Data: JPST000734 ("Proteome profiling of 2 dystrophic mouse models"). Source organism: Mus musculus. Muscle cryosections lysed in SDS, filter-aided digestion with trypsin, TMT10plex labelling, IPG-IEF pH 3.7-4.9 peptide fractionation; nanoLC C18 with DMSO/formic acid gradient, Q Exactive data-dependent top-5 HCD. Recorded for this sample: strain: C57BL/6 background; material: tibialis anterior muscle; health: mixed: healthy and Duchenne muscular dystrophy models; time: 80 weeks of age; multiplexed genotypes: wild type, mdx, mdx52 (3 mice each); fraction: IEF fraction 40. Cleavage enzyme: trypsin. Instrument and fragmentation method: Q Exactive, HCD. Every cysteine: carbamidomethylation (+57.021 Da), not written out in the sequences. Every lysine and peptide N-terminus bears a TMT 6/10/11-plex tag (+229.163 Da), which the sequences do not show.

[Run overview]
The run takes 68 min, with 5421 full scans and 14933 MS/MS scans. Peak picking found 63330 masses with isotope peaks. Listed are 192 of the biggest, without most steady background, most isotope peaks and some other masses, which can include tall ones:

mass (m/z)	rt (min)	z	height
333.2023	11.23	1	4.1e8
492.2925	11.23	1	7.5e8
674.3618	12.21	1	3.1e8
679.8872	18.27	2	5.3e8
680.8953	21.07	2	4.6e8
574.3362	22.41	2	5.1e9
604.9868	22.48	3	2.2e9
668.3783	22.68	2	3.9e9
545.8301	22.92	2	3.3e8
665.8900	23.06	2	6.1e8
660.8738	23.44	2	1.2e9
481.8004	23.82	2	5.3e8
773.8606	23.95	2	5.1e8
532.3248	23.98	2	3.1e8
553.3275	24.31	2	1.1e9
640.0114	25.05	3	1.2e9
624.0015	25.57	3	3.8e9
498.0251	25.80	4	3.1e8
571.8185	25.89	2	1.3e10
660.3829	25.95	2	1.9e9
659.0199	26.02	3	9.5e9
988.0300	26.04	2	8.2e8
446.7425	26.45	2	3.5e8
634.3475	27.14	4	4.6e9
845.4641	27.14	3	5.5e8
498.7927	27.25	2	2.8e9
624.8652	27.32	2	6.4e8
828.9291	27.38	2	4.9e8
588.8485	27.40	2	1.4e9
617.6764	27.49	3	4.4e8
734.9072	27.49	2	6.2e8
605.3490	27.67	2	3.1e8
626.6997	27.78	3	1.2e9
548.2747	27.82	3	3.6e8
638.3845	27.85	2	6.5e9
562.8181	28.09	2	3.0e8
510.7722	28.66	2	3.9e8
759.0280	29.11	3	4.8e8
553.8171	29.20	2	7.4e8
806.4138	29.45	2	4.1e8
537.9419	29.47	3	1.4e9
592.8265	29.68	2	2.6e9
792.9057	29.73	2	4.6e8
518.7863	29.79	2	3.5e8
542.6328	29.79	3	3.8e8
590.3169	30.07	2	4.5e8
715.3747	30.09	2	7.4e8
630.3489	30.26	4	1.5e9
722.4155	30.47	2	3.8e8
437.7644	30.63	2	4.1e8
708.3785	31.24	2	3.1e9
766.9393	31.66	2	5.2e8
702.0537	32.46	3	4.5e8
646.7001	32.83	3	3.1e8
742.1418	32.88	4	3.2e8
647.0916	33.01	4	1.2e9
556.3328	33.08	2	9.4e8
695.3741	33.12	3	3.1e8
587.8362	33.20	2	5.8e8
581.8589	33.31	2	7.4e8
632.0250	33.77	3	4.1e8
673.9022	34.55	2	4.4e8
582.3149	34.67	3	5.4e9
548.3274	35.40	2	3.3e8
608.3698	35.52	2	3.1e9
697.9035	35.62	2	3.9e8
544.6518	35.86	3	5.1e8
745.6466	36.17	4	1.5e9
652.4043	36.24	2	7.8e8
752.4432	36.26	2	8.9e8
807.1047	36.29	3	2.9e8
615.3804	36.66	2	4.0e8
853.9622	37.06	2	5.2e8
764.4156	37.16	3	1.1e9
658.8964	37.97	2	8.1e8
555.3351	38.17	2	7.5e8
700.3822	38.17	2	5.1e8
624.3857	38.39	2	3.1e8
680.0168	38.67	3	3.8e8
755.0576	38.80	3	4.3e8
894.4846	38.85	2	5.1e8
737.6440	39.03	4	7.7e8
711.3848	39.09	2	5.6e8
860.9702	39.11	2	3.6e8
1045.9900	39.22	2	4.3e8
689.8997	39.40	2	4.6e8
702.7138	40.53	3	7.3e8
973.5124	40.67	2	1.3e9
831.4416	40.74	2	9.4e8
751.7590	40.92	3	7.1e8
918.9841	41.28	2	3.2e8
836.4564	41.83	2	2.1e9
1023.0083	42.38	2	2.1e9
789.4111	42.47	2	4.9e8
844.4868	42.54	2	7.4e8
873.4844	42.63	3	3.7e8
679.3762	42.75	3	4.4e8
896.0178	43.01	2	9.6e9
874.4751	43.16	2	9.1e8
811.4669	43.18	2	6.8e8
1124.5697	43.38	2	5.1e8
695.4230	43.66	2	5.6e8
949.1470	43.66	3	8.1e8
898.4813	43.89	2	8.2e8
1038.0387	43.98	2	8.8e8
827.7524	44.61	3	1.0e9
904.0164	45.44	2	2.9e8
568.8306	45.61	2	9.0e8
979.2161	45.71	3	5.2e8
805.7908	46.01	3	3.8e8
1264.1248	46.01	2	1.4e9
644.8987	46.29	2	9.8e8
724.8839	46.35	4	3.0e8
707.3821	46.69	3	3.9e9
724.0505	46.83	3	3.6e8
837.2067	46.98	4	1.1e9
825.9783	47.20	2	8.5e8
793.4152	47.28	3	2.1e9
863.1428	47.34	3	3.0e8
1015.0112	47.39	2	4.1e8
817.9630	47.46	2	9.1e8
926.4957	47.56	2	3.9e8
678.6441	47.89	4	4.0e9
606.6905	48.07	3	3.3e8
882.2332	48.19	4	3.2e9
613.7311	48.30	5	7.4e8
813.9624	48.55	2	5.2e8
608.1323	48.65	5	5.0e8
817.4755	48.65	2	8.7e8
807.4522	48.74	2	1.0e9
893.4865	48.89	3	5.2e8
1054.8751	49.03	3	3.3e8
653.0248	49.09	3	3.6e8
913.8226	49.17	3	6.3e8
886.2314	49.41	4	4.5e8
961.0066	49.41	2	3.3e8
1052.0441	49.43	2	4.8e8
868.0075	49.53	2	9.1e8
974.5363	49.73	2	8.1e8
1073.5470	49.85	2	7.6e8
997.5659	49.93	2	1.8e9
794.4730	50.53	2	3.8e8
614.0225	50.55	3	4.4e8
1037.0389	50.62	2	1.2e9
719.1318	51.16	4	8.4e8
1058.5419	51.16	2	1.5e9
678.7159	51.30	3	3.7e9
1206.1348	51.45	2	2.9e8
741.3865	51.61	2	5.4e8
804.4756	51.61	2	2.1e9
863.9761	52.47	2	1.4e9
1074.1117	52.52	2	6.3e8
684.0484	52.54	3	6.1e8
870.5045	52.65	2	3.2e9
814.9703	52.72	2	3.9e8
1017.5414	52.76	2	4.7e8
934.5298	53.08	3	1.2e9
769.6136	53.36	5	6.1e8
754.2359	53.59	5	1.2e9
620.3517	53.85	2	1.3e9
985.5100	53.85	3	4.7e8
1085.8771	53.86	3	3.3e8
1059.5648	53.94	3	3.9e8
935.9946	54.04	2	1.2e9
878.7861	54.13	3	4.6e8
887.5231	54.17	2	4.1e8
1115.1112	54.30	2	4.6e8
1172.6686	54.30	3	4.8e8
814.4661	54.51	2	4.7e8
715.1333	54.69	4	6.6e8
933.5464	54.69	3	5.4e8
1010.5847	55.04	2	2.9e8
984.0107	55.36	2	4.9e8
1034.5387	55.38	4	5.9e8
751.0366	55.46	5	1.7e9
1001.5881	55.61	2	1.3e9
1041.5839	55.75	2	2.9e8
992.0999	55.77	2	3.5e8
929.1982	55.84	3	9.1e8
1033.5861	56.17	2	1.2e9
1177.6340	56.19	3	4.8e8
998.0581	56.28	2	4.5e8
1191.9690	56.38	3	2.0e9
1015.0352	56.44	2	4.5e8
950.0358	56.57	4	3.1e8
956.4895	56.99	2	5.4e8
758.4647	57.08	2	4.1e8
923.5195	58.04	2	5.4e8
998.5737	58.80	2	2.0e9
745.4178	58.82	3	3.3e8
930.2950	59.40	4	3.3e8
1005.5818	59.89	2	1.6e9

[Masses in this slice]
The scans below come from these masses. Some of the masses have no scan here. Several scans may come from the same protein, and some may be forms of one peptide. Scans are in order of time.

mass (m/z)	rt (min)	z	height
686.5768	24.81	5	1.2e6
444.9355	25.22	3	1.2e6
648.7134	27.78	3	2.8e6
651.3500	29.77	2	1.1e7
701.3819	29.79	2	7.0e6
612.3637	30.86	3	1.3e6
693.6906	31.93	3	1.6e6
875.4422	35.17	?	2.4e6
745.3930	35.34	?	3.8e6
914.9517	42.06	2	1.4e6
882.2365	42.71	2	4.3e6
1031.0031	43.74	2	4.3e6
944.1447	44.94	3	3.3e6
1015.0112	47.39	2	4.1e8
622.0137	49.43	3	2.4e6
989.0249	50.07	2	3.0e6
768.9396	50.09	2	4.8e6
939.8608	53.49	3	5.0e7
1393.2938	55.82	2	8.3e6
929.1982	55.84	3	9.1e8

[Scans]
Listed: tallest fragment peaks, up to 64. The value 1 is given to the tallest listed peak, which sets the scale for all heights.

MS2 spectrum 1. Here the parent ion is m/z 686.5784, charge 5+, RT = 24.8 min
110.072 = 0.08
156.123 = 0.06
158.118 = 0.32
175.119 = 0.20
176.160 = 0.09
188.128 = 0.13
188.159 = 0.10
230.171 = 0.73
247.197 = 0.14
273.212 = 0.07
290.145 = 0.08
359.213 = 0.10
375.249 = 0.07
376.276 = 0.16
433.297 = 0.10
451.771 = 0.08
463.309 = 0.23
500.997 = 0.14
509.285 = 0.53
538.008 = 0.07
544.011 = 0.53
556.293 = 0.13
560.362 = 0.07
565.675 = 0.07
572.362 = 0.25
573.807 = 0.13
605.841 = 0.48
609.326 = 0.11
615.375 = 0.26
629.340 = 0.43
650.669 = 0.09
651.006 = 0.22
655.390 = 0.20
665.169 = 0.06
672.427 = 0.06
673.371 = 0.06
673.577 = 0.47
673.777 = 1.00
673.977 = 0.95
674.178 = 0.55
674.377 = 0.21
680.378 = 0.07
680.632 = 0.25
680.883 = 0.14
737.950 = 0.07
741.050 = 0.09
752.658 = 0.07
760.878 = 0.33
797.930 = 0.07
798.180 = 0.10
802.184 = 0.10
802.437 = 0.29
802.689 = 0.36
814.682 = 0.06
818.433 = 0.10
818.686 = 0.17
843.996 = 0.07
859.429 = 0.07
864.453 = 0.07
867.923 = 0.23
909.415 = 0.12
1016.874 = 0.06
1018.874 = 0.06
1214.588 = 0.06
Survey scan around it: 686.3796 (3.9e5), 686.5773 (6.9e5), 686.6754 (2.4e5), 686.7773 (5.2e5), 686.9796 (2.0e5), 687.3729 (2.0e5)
Top hit: EGKEDEASTDVDEKPKETM[+15.9949]K at M+1, 0.85
From: Monocarboxylate transporter 1 (Slc16a1, P53986)
Annotation:
- whole tag, 230.171
- b1, 359.213
- y1, 376.276
- b4^2, 451.771
- b5^2, 509.285
- y3-CH4SO, 560.362
- b6^2, 573.807
- b7^2, 609.326
- prec-CH4SO^5, 673.577
- prec-CH4SO^5 M+1, 673.777
- prec-CH4SO^5 M+2, 673.977
- prec-CH4SO^5 M+3, 674.178
- b14^3, 741.050
- b10^2, 760.878
- b12^2, 867.923

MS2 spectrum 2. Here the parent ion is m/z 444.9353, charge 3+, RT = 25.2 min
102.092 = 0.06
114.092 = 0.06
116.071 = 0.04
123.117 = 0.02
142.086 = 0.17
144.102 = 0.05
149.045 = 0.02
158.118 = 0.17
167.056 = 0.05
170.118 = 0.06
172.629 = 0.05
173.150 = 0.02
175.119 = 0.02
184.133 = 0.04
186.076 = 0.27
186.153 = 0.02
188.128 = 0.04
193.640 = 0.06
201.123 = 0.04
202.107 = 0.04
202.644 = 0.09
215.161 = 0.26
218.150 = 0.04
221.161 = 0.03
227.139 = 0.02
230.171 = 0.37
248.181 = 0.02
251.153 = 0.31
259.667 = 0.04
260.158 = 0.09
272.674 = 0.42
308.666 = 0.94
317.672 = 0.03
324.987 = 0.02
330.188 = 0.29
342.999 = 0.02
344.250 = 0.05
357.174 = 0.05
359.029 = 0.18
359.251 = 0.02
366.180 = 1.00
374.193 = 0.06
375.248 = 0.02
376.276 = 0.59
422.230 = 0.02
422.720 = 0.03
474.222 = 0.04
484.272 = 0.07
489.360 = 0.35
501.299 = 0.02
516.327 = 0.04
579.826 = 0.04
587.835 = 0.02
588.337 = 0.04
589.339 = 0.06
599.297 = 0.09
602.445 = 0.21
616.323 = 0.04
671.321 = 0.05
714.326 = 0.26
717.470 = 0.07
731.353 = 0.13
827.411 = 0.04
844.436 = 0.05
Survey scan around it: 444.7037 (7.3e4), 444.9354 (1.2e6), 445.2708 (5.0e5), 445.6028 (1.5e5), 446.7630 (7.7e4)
Top hit: RDDDIIK, 0.99
From: Lipid droplet-associated hydrolase (Ldah, Q8BVA5)
Annotation:
- b1^2, 193.640
- whole tag, 230.171
- b2^2, 251.153
- b3^2, 308.666
- b4-H2O^2, 357.174
- y1-NH3, 359.251
- b4^2, 366.180
- y1, 376.276
- b5^2, 422.720
- b2-NH3, 484.272
- y2, 489.360
- b2, 501.299
- b3-NH3, 599.297
- y3, 602.445
- b3, 616.323
- b4-NH3, 714.326
- y4, 717.470
- b4, 731.353
- b5-NH3, 827.411
- b5, 844.436

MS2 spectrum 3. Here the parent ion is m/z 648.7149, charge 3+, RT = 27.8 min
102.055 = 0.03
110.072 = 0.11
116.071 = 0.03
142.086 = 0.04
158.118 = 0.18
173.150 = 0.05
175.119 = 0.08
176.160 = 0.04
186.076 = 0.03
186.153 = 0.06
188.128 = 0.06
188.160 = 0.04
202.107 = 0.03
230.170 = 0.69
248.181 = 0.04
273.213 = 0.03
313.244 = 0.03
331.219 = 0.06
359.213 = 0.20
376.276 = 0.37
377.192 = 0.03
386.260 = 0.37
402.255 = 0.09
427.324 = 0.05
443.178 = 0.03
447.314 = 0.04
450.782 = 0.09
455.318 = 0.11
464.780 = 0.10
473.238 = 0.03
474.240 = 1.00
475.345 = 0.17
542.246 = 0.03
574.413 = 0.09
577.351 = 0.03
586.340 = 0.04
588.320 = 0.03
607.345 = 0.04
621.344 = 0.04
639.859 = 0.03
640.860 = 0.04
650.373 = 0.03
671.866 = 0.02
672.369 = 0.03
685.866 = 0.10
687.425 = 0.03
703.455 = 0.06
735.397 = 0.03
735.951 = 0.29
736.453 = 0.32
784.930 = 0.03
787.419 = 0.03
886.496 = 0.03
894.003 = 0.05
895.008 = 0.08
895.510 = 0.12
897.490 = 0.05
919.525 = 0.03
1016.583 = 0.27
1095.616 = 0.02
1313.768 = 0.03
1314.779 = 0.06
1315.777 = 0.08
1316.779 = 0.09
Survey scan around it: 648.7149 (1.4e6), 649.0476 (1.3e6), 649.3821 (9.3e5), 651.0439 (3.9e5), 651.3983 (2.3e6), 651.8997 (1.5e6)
Top hit: EDPKPSQ[+0.9840]EVVK, 0.95
From: Histone-lysine N-methyltransferase Smyd1 (Smyd1, P97443)
Annotation:
- Imm-E, 102.055
- whole tag, 230.170
- a1, 331.219
- b1, 359.213
- y1, 376.276
- int(PK-CO), 427.324
- int(PSQ[+0.9840]E), 443.178
- int(PK), 455.318
- b4^2, 464.780
- b2, 474.240
- y2, 475.345
- int(PSQ[+0.9840]EV), 542.246
- y3, 574.413
- b7^2, 621.344
- b8^2, 685.866
- y8^2, 687.425
- y4, 703.455
- b9^2, 735.397
- y9^2, 735.951
- y9^2 M+1, 736.453
- b10^2, 784.930
- int(PKPSQ[+0.9840]E), 897.490
- y6, 919.525
- y7, 1016.583
- b6-NH3, 1095.616

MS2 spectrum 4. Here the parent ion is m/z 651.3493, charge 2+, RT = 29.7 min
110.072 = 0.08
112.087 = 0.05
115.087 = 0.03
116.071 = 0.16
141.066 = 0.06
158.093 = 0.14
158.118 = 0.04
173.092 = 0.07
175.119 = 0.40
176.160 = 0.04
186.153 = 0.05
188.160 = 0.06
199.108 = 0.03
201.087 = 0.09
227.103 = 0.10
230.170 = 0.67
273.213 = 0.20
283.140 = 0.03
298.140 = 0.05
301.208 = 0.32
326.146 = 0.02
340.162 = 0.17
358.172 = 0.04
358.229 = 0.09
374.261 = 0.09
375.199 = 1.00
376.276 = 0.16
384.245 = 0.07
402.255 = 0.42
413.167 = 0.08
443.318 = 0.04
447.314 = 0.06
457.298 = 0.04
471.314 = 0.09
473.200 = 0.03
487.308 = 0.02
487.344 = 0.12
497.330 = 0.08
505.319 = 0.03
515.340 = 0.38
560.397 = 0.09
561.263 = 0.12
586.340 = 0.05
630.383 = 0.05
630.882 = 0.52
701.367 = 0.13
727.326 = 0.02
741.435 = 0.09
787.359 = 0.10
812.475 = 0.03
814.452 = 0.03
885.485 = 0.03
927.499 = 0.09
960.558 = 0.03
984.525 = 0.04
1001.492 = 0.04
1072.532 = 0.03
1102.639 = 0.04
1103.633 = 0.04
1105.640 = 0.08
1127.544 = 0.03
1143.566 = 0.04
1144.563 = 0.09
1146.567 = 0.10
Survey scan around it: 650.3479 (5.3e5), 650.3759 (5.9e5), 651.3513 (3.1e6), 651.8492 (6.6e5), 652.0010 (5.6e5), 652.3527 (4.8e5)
Top hit: ATLPEADGE[+14.0157]R, 0.90
From: Alpha-actinin-2 (Actn2, Q9JI91)
Annotation:
- Imm-R-NH3, 112.087
- y1-NH3, 158.093
- int(EA-CO), 173.092
- y1, 175.119
- int(PE-CO), 199.108
- int(EA), 201.087
- int(PE), 227.103
- whole tag, 230.170
- a1, 273.213
- int(PEA), 298.140
- b1, 301.208
- y3-NH3, 358.172
- a2, 374.261
- y3, 375.199
- b2-H2O, 384.245
- b2, 402.255
- int(PEAD), 413.167
- y4-NH3, 473.200
- a3, 487.344
- b3-H2O, 497.330
- b3, 515.340
- y5, 561.263
- b5, 741.435
- y7, 787.359
- b6, 812.475
- b7, 927.499
- b8, 984.525
- y9, 1001.492

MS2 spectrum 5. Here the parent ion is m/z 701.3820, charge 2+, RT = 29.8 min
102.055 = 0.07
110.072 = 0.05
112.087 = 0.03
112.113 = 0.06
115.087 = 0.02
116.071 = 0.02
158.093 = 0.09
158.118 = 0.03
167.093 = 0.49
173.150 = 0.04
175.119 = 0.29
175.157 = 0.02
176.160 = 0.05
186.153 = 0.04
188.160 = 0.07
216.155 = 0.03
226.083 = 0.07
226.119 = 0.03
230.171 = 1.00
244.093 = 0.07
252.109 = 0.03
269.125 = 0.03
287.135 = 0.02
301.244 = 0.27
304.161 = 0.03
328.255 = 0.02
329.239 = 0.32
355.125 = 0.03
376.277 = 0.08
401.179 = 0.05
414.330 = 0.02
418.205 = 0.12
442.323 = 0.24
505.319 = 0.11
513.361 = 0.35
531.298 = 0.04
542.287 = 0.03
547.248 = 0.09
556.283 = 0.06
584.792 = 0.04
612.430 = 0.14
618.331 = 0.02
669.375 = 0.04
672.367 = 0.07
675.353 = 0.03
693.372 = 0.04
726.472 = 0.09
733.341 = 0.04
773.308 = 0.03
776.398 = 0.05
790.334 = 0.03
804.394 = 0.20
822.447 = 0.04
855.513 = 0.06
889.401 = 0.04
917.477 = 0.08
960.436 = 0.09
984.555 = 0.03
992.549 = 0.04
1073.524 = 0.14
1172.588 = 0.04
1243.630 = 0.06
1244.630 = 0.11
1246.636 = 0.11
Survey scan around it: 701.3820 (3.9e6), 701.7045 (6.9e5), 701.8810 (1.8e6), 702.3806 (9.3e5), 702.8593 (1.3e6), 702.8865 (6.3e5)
Top hit: VLAVNQ[+0.9840]ENER, 0.98
From: Alpha-actinin-2 (Actn2, Q9JI91)
Annotation:
- Imm-E, 102.055
- Imm-R-NH3, 112.087
- y1-NH3, 158.093
- y1, 175.119
- whole tag, 230.171
- int(NQ[+0.9840]), 244.093
- y2-NH3, 287.135
- a1, 301.244
- y2, 304.161
- b1, 329.239
- y3-NH3, 401.179
- a2, 414.330
- y3, 418.205
- b2, 442.323
- b3, 513.361
- y4, 547.248
- b4, 612.430
- b5, 726.472
- y6-NH3, 773.308
- y6, 790.334
- b6, 855.513
- y7, 889.401
- y8, 960.436
- b7, 984.555
- y9, 1073.524

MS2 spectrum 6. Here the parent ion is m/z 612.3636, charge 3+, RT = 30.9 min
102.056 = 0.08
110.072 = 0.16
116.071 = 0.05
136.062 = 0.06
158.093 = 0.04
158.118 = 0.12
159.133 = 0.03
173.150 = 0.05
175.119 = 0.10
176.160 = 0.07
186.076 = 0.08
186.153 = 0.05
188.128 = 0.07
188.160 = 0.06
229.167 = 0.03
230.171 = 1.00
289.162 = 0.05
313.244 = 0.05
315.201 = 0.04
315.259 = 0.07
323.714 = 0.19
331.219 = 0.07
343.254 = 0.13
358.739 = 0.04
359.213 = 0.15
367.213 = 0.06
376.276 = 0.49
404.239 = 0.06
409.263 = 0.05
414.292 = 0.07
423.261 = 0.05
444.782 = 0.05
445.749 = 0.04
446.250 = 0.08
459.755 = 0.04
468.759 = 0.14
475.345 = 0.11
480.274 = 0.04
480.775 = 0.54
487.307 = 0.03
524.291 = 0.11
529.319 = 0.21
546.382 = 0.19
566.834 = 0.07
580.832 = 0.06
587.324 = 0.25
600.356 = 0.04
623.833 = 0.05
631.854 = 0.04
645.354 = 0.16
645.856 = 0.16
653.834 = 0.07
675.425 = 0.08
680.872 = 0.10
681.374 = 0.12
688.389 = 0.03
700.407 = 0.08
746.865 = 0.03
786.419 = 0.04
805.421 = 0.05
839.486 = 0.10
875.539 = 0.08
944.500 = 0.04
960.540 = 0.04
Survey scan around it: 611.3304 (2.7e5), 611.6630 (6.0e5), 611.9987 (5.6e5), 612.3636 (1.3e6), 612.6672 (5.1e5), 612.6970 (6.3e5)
Top hit: EKEDSLEAVK, 0.99
From: CAP-Gly domain-containing linker protein 1 (Clip1, Q922J3)
Annotation:
- Imm-E, 102.056
- whole tag, 230.171
- a1, 331.219
- b2^2, 358.739
- b1, 359.213
- y1, 376.276
- b3^2, 423.261
- y2, 475.345
- b4^2, 480.775
- b5^2, 524.291
- y3, 546.382
- b6^2, 580.832
- b7^2, 645.354
- b7^2 M+1, 645.856
- y4, 675.425
- b8^2, 680.872
- b8^2 M+1, 681.374
- y6, 875.539
- b4, 960.540

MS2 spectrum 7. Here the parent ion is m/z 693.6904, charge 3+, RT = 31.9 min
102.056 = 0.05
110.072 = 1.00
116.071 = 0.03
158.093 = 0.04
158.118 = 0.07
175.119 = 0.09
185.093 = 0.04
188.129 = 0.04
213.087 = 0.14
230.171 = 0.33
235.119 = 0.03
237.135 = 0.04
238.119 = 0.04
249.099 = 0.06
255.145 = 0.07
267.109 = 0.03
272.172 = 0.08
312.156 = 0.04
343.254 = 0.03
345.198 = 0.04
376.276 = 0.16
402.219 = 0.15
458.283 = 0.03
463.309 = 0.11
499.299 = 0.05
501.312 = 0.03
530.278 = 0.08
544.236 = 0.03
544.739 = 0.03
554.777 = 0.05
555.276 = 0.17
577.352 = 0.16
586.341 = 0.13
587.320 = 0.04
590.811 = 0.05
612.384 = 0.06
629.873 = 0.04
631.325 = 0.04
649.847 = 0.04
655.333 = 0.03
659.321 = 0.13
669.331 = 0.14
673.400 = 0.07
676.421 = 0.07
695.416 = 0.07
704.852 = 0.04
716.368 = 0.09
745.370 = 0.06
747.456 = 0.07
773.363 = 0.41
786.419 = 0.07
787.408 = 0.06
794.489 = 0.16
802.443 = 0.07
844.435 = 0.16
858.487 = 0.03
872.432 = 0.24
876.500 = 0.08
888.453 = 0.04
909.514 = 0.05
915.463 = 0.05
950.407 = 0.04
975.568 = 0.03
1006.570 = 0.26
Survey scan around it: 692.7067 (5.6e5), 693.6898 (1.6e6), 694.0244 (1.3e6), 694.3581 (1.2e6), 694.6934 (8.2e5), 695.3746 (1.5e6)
Top hit: GDQENVHPDVM[+15.9949]LVQPR, 0.99
From: Importin subunit beta-1 (Kpnb1, P70168)
Annotation:
- Imm-E, 102.056
- Imm-H, 110.072
- y1-NH3, 158.093
- y1, 175.119
- whole tag, 230.171
- y2-NH3, 255.145
- y2, 272.172
- int(PDV), 312.156
- b2, 402.219
- y4, 499.299
- b3, 530.278
- y5, 612.384
- a4, 631.325
- b4, 659.321
- y6-CH4SO, 695.416
- a5, 745.370
- b5, 773.363
- y7-CH4SO, 794.489
- a6, 844.435
- y7, 858.487
- b6, 872.432
- y8-CH4SO, 909.514
- y9-CH4SO, 1006.570

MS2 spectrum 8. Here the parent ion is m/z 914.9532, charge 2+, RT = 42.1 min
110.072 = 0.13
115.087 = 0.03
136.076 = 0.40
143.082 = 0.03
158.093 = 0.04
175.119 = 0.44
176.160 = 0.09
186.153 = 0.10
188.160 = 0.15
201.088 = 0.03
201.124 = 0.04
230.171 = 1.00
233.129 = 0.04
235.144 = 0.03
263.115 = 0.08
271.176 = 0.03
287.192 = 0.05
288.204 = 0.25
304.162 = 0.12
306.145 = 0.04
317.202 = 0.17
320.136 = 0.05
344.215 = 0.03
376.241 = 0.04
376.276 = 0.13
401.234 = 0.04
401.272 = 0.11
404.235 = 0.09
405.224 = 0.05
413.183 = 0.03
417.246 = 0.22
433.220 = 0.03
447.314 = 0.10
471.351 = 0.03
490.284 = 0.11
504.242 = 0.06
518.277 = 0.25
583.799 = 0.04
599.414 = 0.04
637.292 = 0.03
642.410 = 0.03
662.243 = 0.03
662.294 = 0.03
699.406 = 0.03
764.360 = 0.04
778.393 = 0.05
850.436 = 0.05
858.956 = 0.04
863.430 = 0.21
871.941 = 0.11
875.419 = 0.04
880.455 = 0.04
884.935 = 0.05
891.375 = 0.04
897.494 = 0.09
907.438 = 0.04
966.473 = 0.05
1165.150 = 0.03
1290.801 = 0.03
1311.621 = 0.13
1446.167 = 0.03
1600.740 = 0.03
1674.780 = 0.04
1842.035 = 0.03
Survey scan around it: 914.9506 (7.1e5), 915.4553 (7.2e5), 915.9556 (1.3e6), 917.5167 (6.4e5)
Top hit: SSNPYSTVTMDELR, 0.99
From: Alpha-actinin-2 (Actn2, Q9JI91)
Annotation:
- Imm-Y, 136.076
- y1-NH3, 158.093
- y1, 175.119
- int(TV), 201.124
- whole tag, 230.171
- y2-NH3, 271.176
- y2, 288.204
- b1, 317.202
- a2, 376.241
- b2, 404.235
- y3, 417.246
- a3, 490.284
- b3, 518.277
- y6, 764.360
- b5, 778.393
- y7, 863.430
- b7, 966.473
- y11, 1311.621

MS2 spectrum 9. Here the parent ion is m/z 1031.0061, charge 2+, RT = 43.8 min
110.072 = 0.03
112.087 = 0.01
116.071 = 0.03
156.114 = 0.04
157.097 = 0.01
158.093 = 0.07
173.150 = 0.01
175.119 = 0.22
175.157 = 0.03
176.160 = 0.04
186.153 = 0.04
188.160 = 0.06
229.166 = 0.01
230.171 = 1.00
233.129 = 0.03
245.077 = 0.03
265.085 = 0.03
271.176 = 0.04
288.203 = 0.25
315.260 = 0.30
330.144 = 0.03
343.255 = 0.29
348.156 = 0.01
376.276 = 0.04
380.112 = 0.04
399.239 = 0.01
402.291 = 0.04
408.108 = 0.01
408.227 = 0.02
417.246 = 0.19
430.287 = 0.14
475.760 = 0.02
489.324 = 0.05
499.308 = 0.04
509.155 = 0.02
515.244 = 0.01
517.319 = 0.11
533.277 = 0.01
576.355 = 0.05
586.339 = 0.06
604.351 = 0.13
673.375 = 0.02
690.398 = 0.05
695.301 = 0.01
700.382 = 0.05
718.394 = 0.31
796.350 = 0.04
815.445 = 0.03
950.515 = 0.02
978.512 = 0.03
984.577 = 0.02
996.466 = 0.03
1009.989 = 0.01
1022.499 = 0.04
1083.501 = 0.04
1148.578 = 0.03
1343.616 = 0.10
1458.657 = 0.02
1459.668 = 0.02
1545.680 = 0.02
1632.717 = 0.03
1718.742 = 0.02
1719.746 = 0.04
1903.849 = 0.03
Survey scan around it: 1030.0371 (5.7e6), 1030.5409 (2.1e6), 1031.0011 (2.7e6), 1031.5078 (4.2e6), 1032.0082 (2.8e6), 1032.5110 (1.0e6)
Compared with scan 8, the neutral mass is about 232.11 Da heavier. The peaks in common include that scan's y1, y2 and y3. Moved by the same mass: scan 8's y6 to 996.466 (y8 here).
Top hit: ISSSNPYSTVTM[+31.9898]DELR, 0.90
From: Alpha-actinin-2 (Actn2, Q9JI91)
Annotation:
- Imm-R-NH3, 112.087
- y1-NH3, 158.093
- y1, 175.119
- whole tag, 230.171
- int(DE), 245.077
- int(TM[+31.9898]), 265.085
- y2-NH3, 271.176
- y2, 288.203
- a1, 315.260
- int(PYS-H2O), 330.144
- b1, 343.255
- int(PYS), 348.156
- int(TM[+31.9898]D), 380.112
- y3-H2O, 399.239
- a2, 402.291
- int(M[+31.9898]DE), 408.108
- y3, 417.246
- b2, 430.287
- a3, 489.324
- b3-H2O, 499.308
- int(TM[+31.9898]DE), 509.155
- y4-NH3, 515.244
- b3, 517.319
- a4, 576.355
- b4-H2O, 586.339
- b4, 604.351
- a5, 690.398
- y5, 695.301
- b5-H2O, 700.382
- b5, 718.394
- y6, 796.350
- b6, 815.445
- a7, 950.515
- b7, 978.512
- y8, 996.466
- prec-NH3^2, 1022.499
- y9, 1083.501
- b9-H2O, 1148.578
- y11, 1343.616
- y15, 1718.742

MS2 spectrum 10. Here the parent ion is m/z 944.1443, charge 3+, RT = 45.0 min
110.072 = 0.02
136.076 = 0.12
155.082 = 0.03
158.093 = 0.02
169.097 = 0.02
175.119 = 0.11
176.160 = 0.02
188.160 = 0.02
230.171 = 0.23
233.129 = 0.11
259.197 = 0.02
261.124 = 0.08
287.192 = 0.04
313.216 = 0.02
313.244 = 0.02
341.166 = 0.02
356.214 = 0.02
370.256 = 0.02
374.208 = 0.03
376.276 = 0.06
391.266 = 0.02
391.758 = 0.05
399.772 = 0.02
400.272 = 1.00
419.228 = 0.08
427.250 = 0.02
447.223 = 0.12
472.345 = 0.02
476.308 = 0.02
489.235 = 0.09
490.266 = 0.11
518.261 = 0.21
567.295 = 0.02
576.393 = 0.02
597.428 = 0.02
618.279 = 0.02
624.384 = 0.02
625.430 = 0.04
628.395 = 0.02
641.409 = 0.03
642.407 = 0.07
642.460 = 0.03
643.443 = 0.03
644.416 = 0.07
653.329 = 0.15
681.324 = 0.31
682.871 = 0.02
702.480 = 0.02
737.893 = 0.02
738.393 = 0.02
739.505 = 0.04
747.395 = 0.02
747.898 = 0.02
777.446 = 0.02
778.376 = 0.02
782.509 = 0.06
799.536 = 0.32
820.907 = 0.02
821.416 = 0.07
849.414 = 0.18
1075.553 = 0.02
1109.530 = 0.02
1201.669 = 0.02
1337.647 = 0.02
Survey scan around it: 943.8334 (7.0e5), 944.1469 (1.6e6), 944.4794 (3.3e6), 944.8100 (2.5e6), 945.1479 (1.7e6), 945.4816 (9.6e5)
Top hit: GCAYPAPYLDEYGETDPGLKR, 0.99
From: E3 ubiquitin-protein ligase UBR1 (Ubr1, O70481)
Annotation:
- Imm-Y, 136.076
- int(PG), 155.082
- y1-NH3, 158.093
- int(PA), 169.097
- y1, 175.119
- whole tag, 230.171
- int(YP-CO), 233.129
- a1, 259.197
- int(YP), 261.124
- b1, 287.192
- int(PYL), 374.208
- y5-NH3^2, 391.758
- y5^2, 400.272
- a2, 419.228
- b2, 447.223
- int(PYLD), 489.235
- a3, 490.266
- b3, 518.261
- int(PYLDE), 618.279
- a4, 653.329
- b4, 681.324
- y10^2, 682.871
- y4, 702.480
- y11-H2O^2, 738.393
- y11^2, 747.395
- y11^2 M+1, 747.898
- b5, 778.376
- y5-NH3, 782.509
- y5, 799.536
- a6, 821.416
- b6, 849.414
- y17^2, 1075.553
- b8, 1109.530
- y9, 1201.669
- b10, 1337.647

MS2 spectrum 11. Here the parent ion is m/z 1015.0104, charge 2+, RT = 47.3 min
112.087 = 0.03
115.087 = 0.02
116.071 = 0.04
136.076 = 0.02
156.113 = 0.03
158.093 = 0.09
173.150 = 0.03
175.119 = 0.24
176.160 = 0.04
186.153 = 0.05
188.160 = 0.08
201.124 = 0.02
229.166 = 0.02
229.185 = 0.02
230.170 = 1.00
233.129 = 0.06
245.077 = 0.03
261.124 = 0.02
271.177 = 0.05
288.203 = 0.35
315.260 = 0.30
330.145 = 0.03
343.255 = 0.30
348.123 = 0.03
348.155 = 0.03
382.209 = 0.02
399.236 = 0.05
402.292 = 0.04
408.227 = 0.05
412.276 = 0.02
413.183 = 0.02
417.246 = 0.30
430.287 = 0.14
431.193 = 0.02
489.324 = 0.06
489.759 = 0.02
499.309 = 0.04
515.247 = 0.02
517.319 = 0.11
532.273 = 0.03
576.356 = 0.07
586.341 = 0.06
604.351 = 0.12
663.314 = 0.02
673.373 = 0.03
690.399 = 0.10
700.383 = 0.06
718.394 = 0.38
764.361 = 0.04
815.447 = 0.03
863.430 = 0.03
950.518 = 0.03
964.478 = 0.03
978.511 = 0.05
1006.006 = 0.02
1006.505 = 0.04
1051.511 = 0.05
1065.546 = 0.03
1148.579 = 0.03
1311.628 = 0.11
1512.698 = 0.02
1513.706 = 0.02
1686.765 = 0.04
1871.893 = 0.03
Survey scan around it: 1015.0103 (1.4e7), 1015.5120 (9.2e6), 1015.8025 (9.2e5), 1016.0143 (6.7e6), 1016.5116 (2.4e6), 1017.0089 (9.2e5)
Relative to scan 9, the neutral mass is about 31.99 Da lighter. The peaks in common include scan 9's b3, b4, b5, b6, b7, y1, y2 and y3. Shifted by that mass: scan 9's y5 to 663.314, y6 to 764.361, y8 to 964.478, y9 to 1051.511, y11 to 1311.628.
Top hit: ISSSNPYSTVTMDELR, 0.99
From: Alpha-actinin-2 (Actn2, Q9JI91)
Annotation:
- Imm-R-NH3, 112.087
- Imm-Y, 136.076
- y1-NH3, 158.093
- y1, 175.119
- int(TV), 201.124
- whole tag, 230.170
- int(PY-CO), 233.129
- int(DE), 245.077
- int(PY), 261.124
- y2-NH3, 271.177
- y2, 288.203
- a1, 315.260
- int(PYS-H2O), 330.145
- b1, 343.255
- int(TMD), 348.123
- int(PYS), 348.155
- y3-H2O, 399.236
- a2, 402.292
- b2-H2O, 412.276
- y3, 417.246
- b2, 430.287
- a3, 489.324
- b3-H2O, 499.309
- y4-NH3, 515.247
- b3, 517.319
- y4, 532.273
- a4, 576.356
- b4-H2O, 586.341
- b4, 604.351
- y5, 663.314
- a5, 690.399
- b5-H2O, 700.383
- b5, 718.394
- y6, 764.361
- b6, 815.447
- y7, 863.430
- a7, 950.518
- y8, 964.478
- b7, 978.511
- prec-H2O^2, 1006.006
- prec-NH3^2, 1006.505
- y9, 1051.511
- b8, 1065.546
- b9-H2O, 1148.579
- y11, 1311.628
- y13, 1512.698
- y13 M+1, 1513.706
- y15, 1686.765

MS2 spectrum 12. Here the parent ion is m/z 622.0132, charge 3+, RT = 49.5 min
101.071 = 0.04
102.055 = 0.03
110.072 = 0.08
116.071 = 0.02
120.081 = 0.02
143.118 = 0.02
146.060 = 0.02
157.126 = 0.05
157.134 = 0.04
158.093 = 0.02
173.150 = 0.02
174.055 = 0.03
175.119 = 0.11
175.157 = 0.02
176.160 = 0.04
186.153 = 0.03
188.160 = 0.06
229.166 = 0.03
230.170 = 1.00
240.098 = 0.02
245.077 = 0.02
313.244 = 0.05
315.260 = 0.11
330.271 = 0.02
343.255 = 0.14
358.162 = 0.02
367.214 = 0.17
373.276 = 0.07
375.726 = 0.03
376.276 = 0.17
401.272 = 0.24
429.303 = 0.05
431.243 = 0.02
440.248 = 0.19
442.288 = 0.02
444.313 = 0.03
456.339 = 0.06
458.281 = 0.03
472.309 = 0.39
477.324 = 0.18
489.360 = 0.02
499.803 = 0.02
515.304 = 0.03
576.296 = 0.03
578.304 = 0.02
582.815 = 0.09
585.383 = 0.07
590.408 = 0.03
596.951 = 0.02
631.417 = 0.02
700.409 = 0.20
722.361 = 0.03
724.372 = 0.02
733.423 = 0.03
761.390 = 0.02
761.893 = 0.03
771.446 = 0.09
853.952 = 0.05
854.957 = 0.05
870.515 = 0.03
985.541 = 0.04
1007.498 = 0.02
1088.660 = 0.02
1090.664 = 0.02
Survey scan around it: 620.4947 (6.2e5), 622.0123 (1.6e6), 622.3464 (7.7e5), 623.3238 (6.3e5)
Top hit: ILEDAVDEW[+31.9898]KR, 0.90
From: Nesprin-1 (Syne1, A0A1L1STC6)
Annotation:
- Imm-E, 102.055
- y1-NH3, 158.093
- y1, 175.119
- whole tag, 230.170
- a1, 315.260
- b1, 343.255
- int(LED), 358.162
- y3-NH3^2, 367.214
- y3^2, 375.726
- y4-H2O^2, 431.243
- y4^2, 440.248
- b2, 456.339
- y7^2, 582.815
- b3, 585.383
- b4, 700.409
- y3-NH3, 733.423
- y10^2, 761.390
- y10^2 M+1, 761.893
- b5, 771.446
- b6, 870.515
- b7, 985.541

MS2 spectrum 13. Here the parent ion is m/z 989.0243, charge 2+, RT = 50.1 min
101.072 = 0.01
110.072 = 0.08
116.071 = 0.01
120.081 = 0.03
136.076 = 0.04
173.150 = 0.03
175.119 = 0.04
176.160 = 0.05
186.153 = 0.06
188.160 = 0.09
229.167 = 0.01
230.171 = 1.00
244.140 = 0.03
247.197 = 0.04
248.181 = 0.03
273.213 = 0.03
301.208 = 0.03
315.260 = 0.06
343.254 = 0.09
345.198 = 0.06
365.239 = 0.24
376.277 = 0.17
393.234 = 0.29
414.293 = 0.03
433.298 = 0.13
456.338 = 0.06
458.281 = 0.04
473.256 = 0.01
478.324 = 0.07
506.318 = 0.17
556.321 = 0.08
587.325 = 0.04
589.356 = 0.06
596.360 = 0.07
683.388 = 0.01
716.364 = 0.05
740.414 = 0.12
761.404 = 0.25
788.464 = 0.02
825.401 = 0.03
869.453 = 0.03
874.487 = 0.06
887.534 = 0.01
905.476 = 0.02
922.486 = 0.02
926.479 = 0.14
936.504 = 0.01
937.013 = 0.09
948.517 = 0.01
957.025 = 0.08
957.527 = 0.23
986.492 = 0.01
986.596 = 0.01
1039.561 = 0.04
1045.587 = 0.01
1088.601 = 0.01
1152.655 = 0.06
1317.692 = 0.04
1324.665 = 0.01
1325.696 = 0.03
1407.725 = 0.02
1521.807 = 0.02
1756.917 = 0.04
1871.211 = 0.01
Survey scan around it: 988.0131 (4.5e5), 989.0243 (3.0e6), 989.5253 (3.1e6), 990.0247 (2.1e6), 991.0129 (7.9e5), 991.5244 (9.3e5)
Top hit: YLM[+15.9949]GDLLGEGSYGK, 0.99
From: Serine/threonine-protein kinase STK11 (Stk11, Q9WTK7)
Annotation:
- Imm-Y, 136.076
- whole tag, 230.171
- a1, 365.239
- y1, 376.277
- b1, 393.234
- y2, 433.298
- a2, 478.324
- b2, 506.318
- b3-CH4SO, 589.356
- y3, 596.360
- y4, 683.388
- y5, 740.414
- b5-CH4SO, 761.404
- b5, 825.401
- y6, 869.453
- b6-CH4SO, 874.487
- y7, 926.479
- prec-CH4SO^2, 957.025
- y8, 1039.561
- y9, 1152.655
- b11-CH4SO, 1317.692
- y12-CH4SO, 1407.725

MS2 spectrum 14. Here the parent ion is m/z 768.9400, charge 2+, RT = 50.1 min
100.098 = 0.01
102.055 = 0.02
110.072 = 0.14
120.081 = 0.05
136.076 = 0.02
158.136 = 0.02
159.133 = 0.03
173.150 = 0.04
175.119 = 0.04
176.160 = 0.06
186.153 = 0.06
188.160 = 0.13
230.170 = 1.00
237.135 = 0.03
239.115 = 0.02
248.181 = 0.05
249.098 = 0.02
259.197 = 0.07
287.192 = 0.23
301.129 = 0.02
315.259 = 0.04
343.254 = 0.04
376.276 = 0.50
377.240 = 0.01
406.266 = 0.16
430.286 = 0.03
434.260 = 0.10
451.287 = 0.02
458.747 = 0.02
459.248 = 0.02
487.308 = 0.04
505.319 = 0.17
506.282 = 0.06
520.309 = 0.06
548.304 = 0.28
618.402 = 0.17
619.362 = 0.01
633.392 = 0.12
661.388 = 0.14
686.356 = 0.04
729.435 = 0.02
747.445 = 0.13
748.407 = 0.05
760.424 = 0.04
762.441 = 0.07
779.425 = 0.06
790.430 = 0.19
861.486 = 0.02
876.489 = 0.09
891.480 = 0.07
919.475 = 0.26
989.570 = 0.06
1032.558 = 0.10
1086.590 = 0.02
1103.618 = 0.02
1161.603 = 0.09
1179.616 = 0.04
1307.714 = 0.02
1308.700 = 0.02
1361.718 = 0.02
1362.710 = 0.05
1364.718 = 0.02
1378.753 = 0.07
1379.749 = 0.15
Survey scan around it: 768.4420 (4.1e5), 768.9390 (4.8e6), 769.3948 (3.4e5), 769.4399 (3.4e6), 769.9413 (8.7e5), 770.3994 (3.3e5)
Top hit: GFNLEELEK, 0.99
From: Guanine nucleotide-binding protein-like 3 (Gnl3, Q8CI11)
Annotation:
- Imm-E, 102.055
- Imm-F, 120.081
- whole tag, 230.170
- a1, 259.197
- b1, 287.192
- y1, 376.276
- a2, 406.266
- b2, 434.260
- y2-H2O, 487.308
- y2, 505.319
- a3, 520.309
- b3, 548.304
- y3, 618.402
- a4, 633.392
- b4, 661.388
- y4-H2O, 729.435
- y4, 747.445
- prec-NH3^2, 760.424
- b5, 790.430
- y5, 876.489
- a6, 891.480
- b6, 919.475
- y6, 989.570
- b7, 1032.558
- y7-NH3, 1086.590
- y7, 1103.618
- b8, 1161.603

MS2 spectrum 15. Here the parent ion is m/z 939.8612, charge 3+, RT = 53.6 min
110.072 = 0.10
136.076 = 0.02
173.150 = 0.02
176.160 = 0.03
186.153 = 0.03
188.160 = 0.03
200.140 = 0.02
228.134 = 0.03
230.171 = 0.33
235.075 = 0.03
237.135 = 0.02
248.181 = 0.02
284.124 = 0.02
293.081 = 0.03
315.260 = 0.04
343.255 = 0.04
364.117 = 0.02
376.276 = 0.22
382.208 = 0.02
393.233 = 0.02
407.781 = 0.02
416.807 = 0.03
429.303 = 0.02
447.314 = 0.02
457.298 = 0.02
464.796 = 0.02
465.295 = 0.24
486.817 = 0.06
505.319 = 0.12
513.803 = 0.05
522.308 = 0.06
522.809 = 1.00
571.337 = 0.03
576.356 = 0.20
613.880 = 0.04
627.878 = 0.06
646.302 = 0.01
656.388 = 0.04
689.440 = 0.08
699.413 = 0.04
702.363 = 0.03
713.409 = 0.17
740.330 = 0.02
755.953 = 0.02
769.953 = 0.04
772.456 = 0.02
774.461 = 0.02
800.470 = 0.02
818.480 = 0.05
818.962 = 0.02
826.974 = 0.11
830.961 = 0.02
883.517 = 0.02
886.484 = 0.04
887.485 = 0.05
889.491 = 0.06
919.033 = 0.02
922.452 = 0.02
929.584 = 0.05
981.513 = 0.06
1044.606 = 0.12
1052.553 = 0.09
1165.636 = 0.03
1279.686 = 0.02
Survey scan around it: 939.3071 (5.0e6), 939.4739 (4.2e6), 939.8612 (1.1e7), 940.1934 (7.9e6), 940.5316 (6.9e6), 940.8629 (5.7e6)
Top hit: LNKDDPIGNINLAM[+31.9898]EIAEK, 0.90
From: Alpha-actinin-2 (Actn2, Q9JI91)
Annotation:
- int(NI-CO), 200.140
- int(NI), 228.134
- whole tag, 230.171
- int(AM[+31.9898]), 235.075
- int(M[+31.9898]E), 293.081
- a1, 315.260
- b1, 343.255
- int(AM[+31.9898]E), 364.117
- y1, 376.276
- int(PIGN), 382.208
- b3^2, 407.781
- a2, 429.303
- b2, 457.298
- b4^2, 465.295
- y2, 505.319
- b5-H2O^2, 513.803
- b5^2, 522.809
- b6^2, 571.337
- y3, 576.356
- b7^2, 627.878
- b8^2, 656.388
- y4, 689.440
- int(NKDD), 702.363
- b9^2, 713.409
- b10^2, 769.953
- y5-H2O, 800.470
- y5, 818.480
- b11^2, 826.974
- b12^2, 883.517
- y14^2, 887.485
- b13^2, 919.033
- b4, 929.584
- y6, 981.513
- b5, 1044.606
- y7, 1052.553
- y8, 1165.636
- y9, 1279.686

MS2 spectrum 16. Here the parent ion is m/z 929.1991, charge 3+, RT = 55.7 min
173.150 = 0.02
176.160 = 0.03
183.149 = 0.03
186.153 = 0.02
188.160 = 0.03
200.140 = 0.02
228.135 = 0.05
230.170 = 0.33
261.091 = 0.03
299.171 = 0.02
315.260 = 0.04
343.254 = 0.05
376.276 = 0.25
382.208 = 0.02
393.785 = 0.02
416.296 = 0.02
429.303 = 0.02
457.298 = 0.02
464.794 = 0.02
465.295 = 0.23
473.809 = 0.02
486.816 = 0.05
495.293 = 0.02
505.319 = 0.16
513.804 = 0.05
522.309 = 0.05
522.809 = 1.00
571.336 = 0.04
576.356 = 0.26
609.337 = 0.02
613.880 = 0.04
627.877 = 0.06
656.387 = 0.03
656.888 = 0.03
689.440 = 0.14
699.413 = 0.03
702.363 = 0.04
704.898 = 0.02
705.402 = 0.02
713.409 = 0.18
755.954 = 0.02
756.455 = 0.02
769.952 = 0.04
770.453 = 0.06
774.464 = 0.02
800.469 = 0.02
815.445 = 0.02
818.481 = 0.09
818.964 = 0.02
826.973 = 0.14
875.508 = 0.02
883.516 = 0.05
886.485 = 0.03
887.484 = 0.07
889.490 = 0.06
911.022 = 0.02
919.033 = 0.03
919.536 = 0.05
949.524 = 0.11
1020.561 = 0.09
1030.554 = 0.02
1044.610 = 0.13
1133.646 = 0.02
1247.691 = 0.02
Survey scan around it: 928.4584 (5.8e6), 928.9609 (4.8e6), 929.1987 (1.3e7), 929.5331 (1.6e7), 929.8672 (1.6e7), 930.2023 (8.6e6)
Compared with scan 15, the neutral mass is about 31.99 Da lighter. Shared peaks include scan 15's b11^2, b12^2, b13^2, y1, y2, y3, y4 and y5. Shifted by that mass: that scan's y6 to 949.524, y7 to 1020.561, y8 to 1133.646, y9 to 1247.691.
Top hit: LNKDDPIGNINLAMEIAEK, 0.99
From: Alpha-actinin-2 (Actn2, Q9JI91)
Annotation:
- int(NI-CO), 200.140
- int(NI), 228.135
- whole tag, 230.170
- int(ME), 261.091
- int(NLA), 299.171
- a1, 315.260
- b1, 343.254
- y1, 376.276
- int(PIGN), 382.208
- a2, 429.303
- b2, 457.298
- b4^2, 465.295
- int(PIGNI), 495.293
- y2, 505.319
- b5-H2O^2, 513.804
- b5^2, 522.809
- b6^2, 571.336
- y3, 576.356
- int(PIGNIN), 609.337
- b7^2, 627.877
- b8^2, 656.387
- b8^2 M+1, 656.888
- y4, 689.440
- int(NKDD), 702.363
- b9-NH3^2, 704.898
- b9-NH3^2 M+1, 705.402
- b9^2, 713.409
- b10^2, 769.952
- b10^2 M+1, 770.453
- y5-H2O, 800.469
- y5, 818.481
- b11^2, 826.973
- b12^2, 883.516
- b13^2, 919.033
- b13^2 M+1, 919.536
- y6, 949.524
- y7, 1020.561
- b5, 1044.610
- y8, 1133.646
- y9, 1247.691

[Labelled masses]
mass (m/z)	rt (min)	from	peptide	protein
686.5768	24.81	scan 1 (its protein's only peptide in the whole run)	EGKEDEASTDVDEKPKETM[+15.9949]K at M+1	Slc16a1 (rests on one peptide)
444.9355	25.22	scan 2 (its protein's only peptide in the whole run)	RDDDIIK	Ldah (rests on one peptide)
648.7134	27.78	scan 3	EDPKPSQ[+0.9840]EVVK	Smyd1
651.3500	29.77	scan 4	ATLPEADGE[+14.0157]R	Actn2
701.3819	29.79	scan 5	VLAVNQ[+0.9840]ENER	Actn2
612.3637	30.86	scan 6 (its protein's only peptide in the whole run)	EKEDSLEAVK	Clip1 (rests on one peptide)
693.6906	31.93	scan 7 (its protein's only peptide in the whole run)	GDQENVHPDVM[+15.9949]LVQPR	Kpnb1 (rests on one peptide)
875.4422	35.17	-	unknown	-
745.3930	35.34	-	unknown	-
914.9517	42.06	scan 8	SSNPYSTVTMDELR	Actn2
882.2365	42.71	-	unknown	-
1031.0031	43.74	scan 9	ISSSNPYSTVTM[+31.9898]DELR	Actn2
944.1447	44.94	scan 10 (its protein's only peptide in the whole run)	GCAYPAPYLDEYGETDPGLKR	Ubr1 (rests on one peptide)
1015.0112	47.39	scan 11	ISSSNPYSTVTMDELR	Actn2
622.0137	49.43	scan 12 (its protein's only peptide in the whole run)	ILEDAVDEW[+31.9898]KR	Syne1 (rests on one peptide)
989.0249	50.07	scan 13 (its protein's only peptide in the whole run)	YLM[+15.9949]GDLLGEGSYGK	Stk11 (rests on one peptide)
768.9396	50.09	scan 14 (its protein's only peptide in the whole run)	GFNLEELEK	Gnl3 (rests on one peptide)
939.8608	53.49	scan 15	LNKDDPIGNINLAM[+31.9898]EIAEK	Actn2
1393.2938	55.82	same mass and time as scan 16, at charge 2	LNKDDPIGNINLAMEIAEK	Actn2
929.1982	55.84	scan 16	LNKDDPIGNINLAMEIAEK	Actn2

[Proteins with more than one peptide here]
- Scans 4, 5, 8, 9, 11, 15 and 16: 5 peptides of Alpha-actinin-2 (Actn2, Q9JI91). These scans cover residues 203-221, 272-281, 563-572 and 593-608 of its 894 residues.